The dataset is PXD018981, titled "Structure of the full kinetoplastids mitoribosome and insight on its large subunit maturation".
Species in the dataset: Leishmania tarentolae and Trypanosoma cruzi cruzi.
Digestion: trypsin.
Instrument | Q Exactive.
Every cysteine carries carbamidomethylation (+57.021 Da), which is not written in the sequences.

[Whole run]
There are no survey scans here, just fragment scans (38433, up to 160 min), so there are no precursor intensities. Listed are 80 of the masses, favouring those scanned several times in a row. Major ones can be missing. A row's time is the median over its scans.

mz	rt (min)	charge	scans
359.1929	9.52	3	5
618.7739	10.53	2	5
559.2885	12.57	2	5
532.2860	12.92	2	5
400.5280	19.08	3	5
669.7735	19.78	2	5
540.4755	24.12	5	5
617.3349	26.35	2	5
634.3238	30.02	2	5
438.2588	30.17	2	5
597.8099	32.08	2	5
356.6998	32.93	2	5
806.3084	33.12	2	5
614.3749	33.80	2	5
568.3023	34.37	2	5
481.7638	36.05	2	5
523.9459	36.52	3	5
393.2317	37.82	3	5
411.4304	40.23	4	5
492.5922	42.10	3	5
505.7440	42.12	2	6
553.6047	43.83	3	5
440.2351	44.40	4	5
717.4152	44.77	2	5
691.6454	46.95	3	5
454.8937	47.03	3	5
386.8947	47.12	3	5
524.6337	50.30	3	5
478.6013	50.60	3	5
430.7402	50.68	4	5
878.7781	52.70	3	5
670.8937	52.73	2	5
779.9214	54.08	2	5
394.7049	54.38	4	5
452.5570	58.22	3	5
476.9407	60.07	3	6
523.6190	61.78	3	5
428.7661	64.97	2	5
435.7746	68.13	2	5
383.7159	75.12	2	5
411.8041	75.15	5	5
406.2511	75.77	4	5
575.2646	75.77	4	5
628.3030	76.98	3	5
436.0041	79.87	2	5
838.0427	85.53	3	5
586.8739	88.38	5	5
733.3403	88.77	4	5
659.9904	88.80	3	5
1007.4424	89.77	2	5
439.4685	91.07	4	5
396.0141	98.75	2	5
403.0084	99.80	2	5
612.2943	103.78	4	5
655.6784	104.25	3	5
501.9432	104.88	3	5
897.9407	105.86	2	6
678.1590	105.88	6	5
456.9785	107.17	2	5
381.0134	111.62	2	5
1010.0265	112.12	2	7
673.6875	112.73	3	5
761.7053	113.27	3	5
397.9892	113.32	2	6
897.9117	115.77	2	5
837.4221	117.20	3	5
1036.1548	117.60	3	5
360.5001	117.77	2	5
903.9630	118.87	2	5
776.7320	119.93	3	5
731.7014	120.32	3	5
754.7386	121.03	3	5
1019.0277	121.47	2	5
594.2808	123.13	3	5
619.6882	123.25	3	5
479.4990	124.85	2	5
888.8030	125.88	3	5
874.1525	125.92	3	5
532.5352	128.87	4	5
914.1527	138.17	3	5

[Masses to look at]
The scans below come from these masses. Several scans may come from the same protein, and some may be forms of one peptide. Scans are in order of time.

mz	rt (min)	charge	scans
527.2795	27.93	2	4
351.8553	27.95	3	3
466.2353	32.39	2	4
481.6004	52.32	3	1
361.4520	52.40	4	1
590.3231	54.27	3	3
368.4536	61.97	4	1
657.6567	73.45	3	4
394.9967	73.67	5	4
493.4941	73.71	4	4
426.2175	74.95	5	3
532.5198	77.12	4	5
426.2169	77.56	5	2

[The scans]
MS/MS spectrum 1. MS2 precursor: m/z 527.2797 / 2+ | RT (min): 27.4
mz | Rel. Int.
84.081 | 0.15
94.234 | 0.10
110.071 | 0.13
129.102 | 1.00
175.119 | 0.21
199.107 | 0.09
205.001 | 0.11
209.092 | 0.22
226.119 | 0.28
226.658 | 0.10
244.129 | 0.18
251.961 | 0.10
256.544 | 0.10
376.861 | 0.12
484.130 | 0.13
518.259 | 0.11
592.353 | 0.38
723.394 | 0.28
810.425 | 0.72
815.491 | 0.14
Sequence: DKSMFAAKR [99%]
Source protein: Uncharacterized protein (LtaPh_0302100, A0A640K950, Leishmania tarentolae)
Peaks accounted for: 810.43 = y7, 592.35 = y5, 226.12 = b2-18, 723.39 = y6, 175.12 = y1, 244.13 = b2, 84.08 = imm K-17

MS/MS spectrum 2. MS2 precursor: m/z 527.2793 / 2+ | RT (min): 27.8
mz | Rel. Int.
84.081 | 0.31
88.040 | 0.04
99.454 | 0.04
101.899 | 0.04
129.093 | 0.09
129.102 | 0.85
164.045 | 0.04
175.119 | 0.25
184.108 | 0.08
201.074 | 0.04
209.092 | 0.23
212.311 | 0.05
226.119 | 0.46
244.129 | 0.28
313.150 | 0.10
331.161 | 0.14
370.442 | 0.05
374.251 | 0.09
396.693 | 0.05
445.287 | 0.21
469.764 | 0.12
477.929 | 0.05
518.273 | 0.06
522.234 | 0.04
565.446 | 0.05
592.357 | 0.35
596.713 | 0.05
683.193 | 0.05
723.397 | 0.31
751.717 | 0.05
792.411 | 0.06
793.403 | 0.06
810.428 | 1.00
The same precursor as scan 1 and at about the same time. Recurring here: scan 1's b2, y1, y5, y6 and y7.
Sequence: DKSMFAAKR [99%]
Source protein: Uncharacterized protein (LtaPh_0302100, A0A640K950, Leishmania tarentolae)
Peaks accounted for: 810.43 = y7, 226.12 = b2-18, 592.36 = y5, 723.40 = y6, 84.08 = imm K-17, 244.13 = b2, 175.12 = y1, 445.29 = y4, 331.16 = b3, 469.76 = y8^2, 313.15 = b3-18, 374.25 = y3, 793.40 = y7-17, 518.27 = precursor-18^2, 792.41 = y7-18, 88.04 = a1

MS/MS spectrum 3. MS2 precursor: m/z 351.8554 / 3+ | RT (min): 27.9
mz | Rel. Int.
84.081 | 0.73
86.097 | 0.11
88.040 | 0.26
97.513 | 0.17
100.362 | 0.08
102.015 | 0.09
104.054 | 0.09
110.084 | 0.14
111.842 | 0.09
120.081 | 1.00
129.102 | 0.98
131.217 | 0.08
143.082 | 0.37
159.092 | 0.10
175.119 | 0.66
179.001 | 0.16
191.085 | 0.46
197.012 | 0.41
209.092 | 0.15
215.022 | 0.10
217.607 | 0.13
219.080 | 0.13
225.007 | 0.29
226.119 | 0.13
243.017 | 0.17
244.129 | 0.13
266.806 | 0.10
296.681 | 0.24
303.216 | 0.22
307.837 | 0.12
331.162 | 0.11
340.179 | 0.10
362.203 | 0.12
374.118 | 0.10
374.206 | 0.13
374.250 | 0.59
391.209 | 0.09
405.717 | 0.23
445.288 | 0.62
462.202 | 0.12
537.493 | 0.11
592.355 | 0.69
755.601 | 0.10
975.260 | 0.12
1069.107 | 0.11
Same neutral mass as scan 2, in a different charge state and at about the same time. Shared peaks include that scan's b2, b3, y1, y3, y4 and y5.
Sequence: DKSMFAAKR [99%]
Source protein: Uncharacterized protein (LtaPh_0302100, A0A640K950, Leishmania tarentolae)
Peaks accounted for: 120.08 = imm F, 84.08 = imm K-17, 592.36 = y5, 175.12 = y1, 445.29 = y4, 374.25 = y3, 191.09 = int SM-28, 143.08 = int AA, 88.04 = a1, 296.68 = y5^2, 405.72 = y7^2, 303.22 = y2, 219.08 = int SM, 226.12 = b2-18, 244.13 = b2, 462.20 = b4, 362.20 = y6^2, 331.16 = b3, 104.05 = imm M

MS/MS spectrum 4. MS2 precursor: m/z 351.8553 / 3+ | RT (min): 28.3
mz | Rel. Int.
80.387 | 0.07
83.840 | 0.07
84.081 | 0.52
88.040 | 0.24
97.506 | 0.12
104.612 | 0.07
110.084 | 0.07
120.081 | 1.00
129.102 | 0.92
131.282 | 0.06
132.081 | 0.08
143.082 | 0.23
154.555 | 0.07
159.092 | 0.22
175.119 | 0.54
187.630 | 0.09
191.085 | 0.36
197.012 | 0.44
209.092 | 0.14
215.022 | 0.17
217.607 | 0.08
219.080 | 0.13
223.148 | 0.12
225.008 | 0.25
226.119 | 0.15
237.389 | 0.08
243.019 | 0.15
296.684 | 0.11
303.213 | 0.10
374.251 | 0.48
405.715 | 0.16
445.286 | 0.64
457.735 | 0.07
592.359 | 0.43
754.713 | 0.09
The same neutral mass as scan 2, in a different charge state. Shared peaks include that scan's y1, y3, y4 and y5.
Sequence: DKSMFAAKR [98%]
Source protein: Uncharacterized protein (LtaPh_0302100, A0A640K950, Leishmania tarentolae)
Peaks accounted for: 120.08 = imm F, 445.29 = y4, 175.12 = y1, 84.08 = imm K-17, 374.25 = y3, 592.36 = y5, 191.09 = int SM-28, 88.04 = a1, 143.08 = int AA, 405.72 = y7^2, 226.12 = b2-18, 219.08 = int SM, 223.15 = y4^2, 296.68 = y5^2, 303.21 = y2, 187.63 = y3^2

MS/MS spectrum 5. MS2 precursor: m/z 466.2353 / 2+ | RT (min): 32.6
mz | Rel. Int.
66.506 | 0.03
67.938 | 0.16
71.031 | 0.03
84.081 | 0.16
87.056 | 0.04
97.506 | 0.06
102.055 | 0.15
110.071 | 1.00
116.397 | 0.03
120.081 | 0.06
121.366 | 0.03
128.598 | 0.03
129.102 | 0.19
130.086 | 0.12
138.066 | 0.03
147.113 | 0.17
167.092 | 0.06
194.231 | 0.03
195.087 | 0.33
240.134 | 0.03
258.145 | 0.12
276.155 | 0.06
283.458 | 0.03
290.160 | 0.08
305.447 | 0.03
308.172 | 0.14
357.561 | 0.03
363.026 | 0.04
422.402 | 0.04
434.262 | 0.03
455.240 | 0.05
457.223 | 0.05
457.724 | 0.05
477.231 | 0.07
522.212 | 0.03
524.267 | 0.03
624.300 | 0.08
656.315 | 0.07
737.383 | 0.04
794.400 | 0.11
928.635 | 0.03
Sequence: HGIFSNEK [99%]
Source protein: Uncharacterized protein (ECC02_003325, A0A7J6YAK2, Trypanosoma cruzi)
Peaks accounted for: 110.07 = imm H, 195.09 = b2, 129.10 = y1-18, 147.11 = y1, 84.08 = imm K-17, 102.06 = imm E, 308.17 = b3, 258.15 = y2-18, 130.09 = y1-17, 794.40 = y7, 290.16 = b3-18, 624.30 = y5, 656.32 = b6, 477.23 = y4, 120.08 = imm F, 167.09 = a2, 276.16 = y2, 457.72 = precursor-17^2, 455.24 = b4, 87.06 = imm N, 737.38 = y6, 524.27 = b5-18

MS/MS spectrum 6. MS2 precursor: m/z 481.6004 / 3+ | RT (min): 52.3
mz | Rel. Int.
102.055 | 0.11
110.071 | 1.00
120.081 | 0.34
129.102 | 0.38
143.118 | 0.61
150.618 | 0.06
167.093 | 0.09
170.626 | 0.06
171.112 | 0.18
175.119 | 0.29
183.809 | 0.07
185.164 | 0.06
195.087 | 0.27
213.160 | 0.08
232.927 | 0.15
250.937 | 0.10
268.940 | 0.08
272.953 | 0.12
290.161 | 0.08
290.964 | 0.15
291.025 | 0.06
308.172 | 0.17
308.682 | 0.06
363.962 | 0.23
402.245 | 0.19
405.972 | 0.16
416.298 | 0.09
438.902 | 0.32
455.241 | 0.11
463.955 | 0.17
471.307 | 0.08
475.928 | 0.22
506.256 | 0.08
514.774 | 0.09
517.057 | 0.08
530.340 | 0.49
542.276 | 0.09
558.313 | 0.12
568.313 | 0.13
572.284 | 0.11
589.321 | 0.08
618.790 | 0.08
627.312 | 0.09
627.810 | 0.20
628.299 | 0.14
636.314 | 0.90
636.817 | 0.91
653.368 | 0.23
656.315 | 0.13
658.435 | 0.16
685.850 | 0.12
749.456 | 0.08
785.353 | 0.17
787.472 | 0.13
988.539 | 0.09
Relative to scan 5, the neutral mass is about 511.32 Da heavier. Recurring here: scan 5's b2, b3, b4 and b6. Shifted by that mass: scan 5's y1 to 658.44 (y5 here), y2 to 787.47 (y6 here).
Sequence: HGIFSNEKNIRK [99%]
Source protein: Uncharacterized protein (ECC02_003325, A0A7J6YAK2, Trypanosoma cruzi)
Peaks accounted for: 110.07 = imm H, 530.34 = y4, 129.10 = y1-18, 120.08 = imm F, 195.09 = b2, 653.37 = y11^2, 475.93 = precursor-17^3, 308.17 = b3, 785.35 = b7, 658.44 = y5, 787.47 = y6, 568.31 = y9^2, 656.32 = b6, 455.24 = b4, 102.06 = imm E, 167.09 = a2, 542.28 = b5, 416.30 = y3, 290.16 = b3-18

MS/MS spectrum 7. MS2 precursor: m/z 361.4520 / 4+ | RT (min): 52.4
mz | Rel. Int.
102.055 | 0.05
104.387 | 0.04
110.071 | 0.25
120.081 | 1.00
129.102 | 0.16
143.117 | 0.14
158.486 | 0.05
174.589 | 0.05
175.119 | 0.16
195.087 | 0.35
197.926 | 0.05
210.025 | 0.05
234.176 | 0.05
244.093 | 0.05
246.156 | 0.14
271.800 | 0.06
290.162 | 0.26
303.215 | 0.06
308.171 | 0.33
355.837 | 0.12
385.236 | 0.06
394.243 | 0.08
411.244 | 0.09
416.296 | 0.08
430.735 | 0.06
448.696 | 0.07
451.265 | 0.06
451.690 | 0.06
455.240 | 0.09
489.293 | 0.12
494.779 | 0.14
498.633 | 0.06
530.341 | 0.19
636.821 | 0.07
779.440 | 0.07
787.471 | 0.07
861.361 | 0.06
The same neutral mass as scan 6, at another charge and at about the same time. Recurring here: scan 6's b2, b3, b4, y3, y4 and y6.
Sequence: HGIFSNEKNIRK [99%]
Source protein: Uncharacterized protein (ECC02_003325, A0A7J6YAK2, Trypanosoma cruzi)
Peaks accounted for: 120.08 = imm F, 195.09 = b2, 308.17 = b3, 290.16 = b3-18, 110.07 = imm H, 530.34 = y4, 129.10 = y1-18, 494.78 = y8^2, 455.24 = b4, 416.30 = y3, 394.24 = y6^2, 787.47 = y6, 385.24 = y6-18^2, 303.22 = y2, 451.27 = y7^2, 102.06 = imm E, 244.09 = int NE

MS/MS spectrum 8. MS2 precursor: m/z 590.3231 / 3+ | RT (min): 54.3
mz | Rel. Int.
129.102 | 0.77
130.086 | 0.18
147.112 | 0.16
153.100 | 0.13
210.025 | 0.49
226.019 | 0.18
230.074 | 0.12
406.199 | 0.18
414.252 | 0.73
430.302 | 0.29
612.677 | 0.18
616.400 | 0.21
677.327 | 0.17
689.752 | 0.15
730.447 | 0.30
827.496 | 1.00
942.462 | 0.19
Sequence: KIDKNDNNPNSVLAVK [90%]
Source protein: a variant or close relative of Uncharacterized protein (ECC02_003325, A0A7J6YAK2, Trypanosoma cruzi)
Peaks accounted for: 827.50 = y8, 129.10 = y1-18, 414.25 = y8^2, 730.45 = y7, 430.30 = y4, 616.40 = y6, 942.46 = b8, 406.20 = b7-17^2, 130.09 = y1-17, 147.11 = y1

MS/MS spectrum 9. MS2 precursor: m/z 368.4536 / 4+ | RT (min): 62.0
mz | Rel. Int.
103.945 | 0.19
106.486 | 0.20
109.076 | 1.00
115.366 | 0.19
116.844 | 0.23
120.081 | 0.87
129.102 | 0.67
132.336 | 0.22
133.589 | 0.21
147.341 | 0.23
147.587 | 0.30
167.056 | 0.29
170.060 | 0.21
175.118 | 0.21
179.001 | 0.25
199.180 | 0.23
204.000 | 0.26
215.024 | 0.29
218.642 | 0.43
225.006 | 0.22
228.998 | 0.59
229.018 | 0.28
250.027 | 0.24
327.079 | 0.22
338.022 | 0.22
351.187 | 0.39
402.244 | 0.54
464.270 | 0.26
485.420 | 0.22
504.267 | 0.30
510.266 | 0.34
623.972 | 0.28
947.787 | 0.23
Sequence: RHGIFSNEKNIR [90%]
Source protein: Uncharacterized protein (ECC02_003325, A0A7J6YAK2, Trypanosoma cruzi)
Peaks accounted for: 120.08 = imm F, 402.24 = y3, 351.19 = b3, 147.59 = b2^2, 504.27 = y8^2, 464.27 = b4, 175.12 = y1

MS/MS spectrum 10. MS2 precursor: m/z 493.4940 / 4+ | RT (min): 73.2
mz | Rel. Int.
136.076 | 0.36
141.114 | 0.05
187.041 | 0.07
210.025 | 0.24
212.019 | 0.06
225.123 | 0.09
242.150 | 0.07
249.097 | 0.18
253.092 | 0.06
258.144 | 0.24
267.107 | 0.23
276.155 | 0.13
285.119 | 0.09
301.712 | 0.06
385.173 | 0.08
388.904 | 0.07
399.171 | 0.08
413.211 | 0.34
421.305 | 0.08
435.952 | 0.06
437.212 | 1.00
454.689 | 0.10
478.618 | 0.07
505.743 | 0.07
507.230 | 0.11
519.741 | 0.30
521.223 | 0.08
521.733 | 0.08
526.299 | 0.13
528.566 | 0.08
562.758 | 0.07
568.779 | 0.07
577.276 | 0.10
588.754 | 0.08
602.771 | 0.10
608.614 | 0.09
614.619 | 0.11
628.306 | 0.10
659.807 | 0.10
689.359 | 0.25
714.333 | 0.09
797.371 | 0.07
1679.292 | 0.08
Sequence: LQHDEMRQPFYIHEK [90%]
Source protein: Uncharacterized protein (ECC02_003325, A0A7J6YAK2, Trypanosoma cruzi)
Peaks accounted for: 136.08 = imm Y, 413.21 = y3, 519.74 = b8^2, 689.36 = y5, 258.14 = y2-18, 526.30 = y4, 276.16 = y2, 577.28 = y13^3, 714.33 = b11-18^2, 225.12 = b2-17, 242.15 = b2

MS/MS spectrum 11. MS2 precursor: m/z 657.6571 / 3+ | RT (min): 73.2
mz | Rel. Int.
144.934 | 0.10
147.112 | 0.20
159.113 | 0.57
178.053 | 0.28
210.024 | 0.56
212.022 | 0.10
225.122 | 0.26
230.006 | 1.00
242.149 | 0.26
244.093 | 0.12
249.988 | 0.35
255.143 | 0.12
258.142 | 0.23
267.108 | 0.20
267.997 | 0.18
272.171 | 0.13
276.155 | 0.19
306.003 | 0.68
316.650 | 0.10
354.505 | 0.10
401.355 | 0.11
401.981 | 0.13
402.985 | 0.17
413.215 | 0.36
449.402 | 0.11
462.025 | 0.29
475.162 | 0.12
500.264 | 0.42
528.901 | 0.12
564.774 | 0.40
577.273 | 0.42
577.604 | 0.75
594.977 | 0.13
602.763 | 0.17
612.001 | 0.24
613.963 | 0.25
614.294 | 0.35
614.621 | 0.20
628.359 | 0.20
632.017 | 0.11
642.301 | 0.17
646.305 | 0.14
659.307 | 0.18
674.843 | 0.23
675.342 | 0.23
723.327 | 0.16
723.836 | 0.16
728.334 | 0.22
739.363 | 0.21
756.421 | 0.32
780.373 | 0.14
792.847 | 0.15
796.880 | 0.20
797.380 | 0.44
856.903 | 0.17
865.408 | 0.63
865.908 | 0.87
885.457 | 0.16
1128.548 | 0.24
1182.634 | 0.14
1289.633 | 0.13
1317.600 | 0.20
Same neutral mass as scan 10, at another charge and at about the same time. Shared peaks include scan 10's b2, y2, y3 and y13^3.
Sequence: LQHDEMRQPFYIHEK [99%]
Source protein: Uncharacterized protein (ECC02_003325, A0A7J6YAK2, Trypanosoma cruzi)
Peaks accounted for: 865.91 = y13^2 13C, 577.60 = y13^3 13C, 865.41 = y13^2, 577.27 = y13^3, 413.22 = y3, 225.12 = b2-17, 242.15 = b2, 675.34 = y10^2 13C, 674.84 = y10^2, 258.14 = y2-18, 739.36 = y11^2, 147.11 = y1, 796.88 = y12^2, 276.16 = y2, 856.90 = y13-17^2, 723.33 = b11^2

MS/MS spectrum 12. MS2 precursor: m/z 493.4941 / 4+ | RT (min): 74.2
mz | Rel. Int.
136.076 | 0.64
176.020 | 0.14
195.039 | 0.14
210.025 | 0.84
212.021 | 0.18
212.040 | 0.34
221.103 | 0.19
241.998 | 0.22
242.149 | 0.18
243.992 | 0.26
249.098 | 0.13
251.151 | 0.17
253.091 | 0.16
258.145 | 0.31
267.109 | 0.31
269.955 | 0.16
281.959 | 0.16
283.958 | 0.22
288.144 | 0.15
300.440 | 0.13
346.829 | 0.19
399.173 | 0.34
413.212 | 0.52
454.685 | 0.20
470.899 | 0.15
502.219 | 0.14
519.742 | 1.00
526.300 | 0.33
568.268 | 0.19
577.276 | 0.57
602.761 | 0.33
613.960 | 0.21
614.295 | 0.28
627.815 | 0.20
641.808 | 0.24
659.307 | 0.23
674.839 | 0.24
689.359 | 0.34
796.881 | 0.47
The same precursor as scan 10. Shared peaks include that scan's b2, b8^2, y3, y4, y5 and y13^3.
Sequence: LQHDEMRQPFYIHEK [99%]
Source protein: Uncharacterized protein (ECC02_003325, A0A7J6YAK2, Trypanosoma cruzi)
Peaks accounted for: 519.74 = b8^2, 136.08 = imm Y, 577.28 = y13^3, 413.21 = y3, 796.88 = y12^2, 689.36 = y5, 526.30 = y4, 258.15 = y2-18, 267.11 = int HE, 641.81 = b10^2, 674.84 = y10^2, 568.27 = b9^2, 346.83 = b8^3, 242.15 = b2, 251.15 = int IH, 253.09 = int HD, 249.10 = int HE-18

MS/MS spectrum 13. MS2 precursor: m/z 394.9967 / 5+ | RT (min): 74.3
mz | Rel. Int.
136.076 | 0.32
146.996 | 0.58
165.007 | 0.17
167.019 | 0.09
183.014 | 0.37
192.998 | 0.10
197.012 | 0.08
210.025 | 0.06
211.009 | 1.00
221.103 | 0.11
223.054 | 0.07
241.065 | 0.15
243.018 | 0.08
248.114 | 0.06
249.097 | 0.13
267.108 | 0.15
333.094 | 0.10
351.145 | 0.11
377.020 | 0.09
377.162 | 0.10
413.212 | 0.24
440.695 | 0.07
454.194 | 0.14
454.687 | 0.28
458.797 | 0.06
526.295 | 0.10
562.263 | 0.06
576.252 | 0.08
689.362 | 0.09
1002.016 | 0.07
Same neutral mass as scan 12, in a different charge state and at about the same time. Shared peaks include scan 12's y3, y4 and y5.
Sequence: LQHDEMRQPFYIHEK [60%]
Source protein: Uncharacterized protein (ECC02_003325, A0A7J6YAK2, Trypanosoma cruzi), if the peptide is right
Peaks accounted for: 136.08 = imm Y, 413.21 = y3, 526.30 = y4, 689.36 = y5

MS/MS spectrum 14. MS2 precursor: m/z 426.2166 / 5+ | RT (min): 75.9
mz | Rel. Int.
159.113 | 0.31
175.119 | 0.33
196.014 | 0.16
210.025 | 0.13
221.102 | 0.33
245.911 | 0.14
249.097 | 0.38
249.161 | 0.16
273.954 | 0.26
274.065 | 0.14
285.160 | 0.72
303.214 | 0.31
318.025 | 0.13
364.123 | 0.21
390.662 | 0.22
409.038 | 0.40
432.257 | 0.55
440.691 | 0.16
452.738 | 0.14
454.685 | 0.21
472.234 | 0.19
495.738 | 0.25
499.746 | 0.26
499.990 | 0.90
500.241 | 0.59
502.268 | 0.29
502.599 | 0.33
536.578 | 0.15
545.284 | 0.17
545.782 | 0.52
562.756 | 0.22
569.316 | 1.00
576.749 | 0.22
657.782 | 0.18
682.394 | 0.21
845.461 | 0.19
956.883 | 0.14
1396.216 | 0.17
Compared with scan 11, this peptide measures about 156.10 Da heavier. Moved by the same mass: scan 11's y1 to 303.21 (y2 here), y2 to 432.26 (y3 here), y3 to 569.32 (y4 here).
Sequence: LQHDEMRQPFYIHEKR [99%]
Source protein: Uncharacterized protein (ECC02_003325, A0A7J6YAK2, Trypanosoma cruzi)
Peaks accounted for: 569.32 = y4, 285.16 = y4^2, 432.26 = y3, 175.12 = y1, 502.60 = y11^3 13C, 303.21 = y2, 502.27 = y11^3, 682.39 = y5, 845.46 = y6, 545.28 = y12^3

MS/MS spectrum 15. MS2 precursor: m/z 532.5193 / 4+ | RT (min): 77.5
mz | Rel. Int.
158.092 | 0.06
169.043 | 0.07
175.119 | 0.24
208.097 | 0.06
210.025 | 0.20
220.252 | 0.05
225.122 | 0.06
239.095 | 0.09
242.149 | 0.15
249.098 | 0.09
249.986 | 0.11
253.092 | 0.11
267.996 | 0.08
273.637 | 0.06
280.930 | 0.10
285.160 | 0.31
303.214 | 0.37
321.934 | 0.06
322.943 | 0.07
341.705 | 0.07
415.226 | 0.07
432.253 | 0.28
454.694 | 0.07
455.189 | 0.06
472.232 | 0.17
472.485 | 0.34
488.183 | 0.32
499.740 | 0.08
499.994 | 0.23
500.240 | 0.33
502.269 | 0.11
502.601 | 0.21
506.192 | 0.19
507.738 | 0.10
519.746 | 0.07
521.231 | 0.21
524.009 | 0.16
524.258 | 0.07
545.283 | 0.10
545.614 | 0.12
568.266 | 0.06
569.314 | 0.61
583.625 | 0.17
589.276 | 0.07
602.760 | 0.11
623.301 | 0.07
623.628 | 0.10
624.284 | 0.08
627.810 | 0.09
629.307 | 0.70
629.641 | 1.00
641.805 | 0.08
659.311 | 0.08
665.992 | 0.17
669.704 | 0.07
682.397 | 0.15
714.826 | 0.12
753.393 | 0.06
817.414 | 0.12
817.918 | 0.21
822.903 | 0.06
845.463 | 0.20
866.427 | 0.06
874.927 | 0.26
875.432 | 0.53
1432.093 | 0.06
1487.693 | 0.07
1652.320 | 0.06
The same neutral mass as scan 14, at another charge, but 2 min later. The peaks in common include scan 14's y2, y3, y4, y4^2, y5, y6, y11^3 and y12^3.
Sequence: LQHDEMRQPFYIHEKR [99%]
Source protein: Uncharacterized protein (ECC02_003325, A0A7J6YAK2, Trypanosoma cruzi)
Peaks accounted for: 629.64 = y14^3 13C, 629.31 = y14^3, 569.31 = y4, 875.43 = y13^2 13C, 303.21 = y2, 472.49 = y14^4 13C, 285.16 = y4^2, 432.25 = y3, 874.93 = y13^2, 175.12 = y1, 817.92 = y12^2 13C, 845.46 = y6, 583.63 = y13^3, 472.23 = y14^4, 682.40 = y5, 242.15 = b2, 714.83 = b11-17^2, 817.41 = y12^2, 545.61 = y12^3 13C, 502.27 = y11^3, 545.28 = y12^3, 641.81 = b10^2, 519.75 = b8^2, 341.71 = y5^2, 415.23 = y3-17, 568.27 = b9^2, 866.43 = y13-17^2, 158.09 = y1-17, 225.12 = b2-17

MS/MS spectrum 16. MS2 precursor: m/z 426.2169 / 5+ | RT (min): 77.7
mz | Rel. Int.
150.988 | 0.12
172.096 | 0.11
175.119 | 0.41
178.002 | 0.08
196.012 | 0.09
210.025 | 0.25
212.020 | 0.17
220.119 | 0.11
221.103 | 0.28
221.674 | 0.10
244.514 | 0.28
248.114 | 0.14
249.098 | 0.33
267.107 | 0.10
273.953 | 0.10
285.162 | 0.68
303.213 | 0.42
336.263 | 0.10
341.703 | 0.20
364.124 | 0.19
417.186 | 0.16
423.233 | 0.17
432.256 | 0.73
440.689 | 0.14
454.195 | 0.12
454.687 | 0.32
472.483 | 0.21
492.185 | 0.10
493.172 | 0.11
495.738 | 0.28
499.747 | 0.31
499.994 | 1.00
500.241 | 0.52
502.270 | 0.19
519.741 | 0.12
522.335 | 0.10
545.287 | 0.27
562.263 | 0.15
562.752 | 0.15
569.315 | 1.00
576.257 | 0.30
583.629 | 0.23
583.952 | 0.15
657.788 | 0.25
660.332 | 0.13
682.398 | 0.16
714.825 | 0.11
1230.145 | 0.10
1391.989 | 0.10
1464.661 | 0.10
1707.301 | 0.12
Same neutral mass as scan 15, at another charge and at about the same time. Recurring here: scan 15's y1, y2, y3, y4, y4^2, y5, y5^2 and y11^3.
Sequence: LQHDEMRQPFYIHEKR [99%]
Source protein: Uncharacterized protein (ECC02_003325, A0A7J6YAK2, Trypanosoma cruzi)
Peaks accounted for: 569.32 = y4, 432.26 = y3, 285.16 = y4^2, 303.21 = y2, 175.12 = y1, 341.70 = y5^2, 502.27 = y11^3, 423.23 = y6^2, 682.40 = y5, 519.74 = b8^2, 714.83 = b11-17^2

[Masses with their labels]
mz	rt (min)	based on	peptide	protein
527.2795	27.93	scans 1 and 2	DKSMFAAKR	Uncharacterized protein (A0A640K950)
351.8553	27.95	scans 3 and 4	DKSMFAAKR	Uncharacterized protein (A0A640K950)
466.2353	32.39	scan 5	HGIFSNEK	Uncharacterized protein (A0A7J6YAK2)
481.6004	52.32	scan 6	HGIFSNEKNIRK	Uncharacterized protein (A0A7J6YAK2)
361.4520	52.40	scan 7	HGIFSNEKNIRK	Uncharacterized protein (A0A7J6YAK2)
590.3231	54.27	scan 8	KIDKNDNNPNSVLAVK	a variant or close relative of Uncharacterized protein (A0A7J6YAK2)
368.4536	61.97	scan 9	RHGIFSNEKNIR	Uncharacterized protein (A0A7J6YAK2)
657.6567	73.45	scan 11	LQHDEMRQPFYIHEK	Uncharacterized protein (A0A7J6YAK2)
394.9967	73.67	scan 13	LQHDEMRQPFYIHEK (uncertain)	Uncharacterized protein (A0A7J6YAK2), if the peptide is right
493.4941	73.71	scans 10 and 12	LQHDEMRQPFYIHEK	Uncharacterized protein (A0A7J6YAK2)
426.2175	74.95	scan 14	LQHDEMRQPFYIHEKR	Uncharacterized protein (A0A7J6YAK2)
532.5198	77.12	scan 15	LQHDEMRQPFYIHEKR	Uncharacterized protein (A0A7J6YAK2)
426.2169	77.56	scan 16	LQHDEMRQPFYIHEKR	Uncharacterized protein (A0A7J6YAK2)

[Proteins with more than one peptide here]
- Scans 5, 6, 7, 8, 9, 10, 11, 12, 14, 15 and 16: 6 peptides of Uncharacterized protein (ECC02_003325, A0A7J6YAK2, Trypanosoma cruzi) or of its close relatives. Scan 13 may belong here too.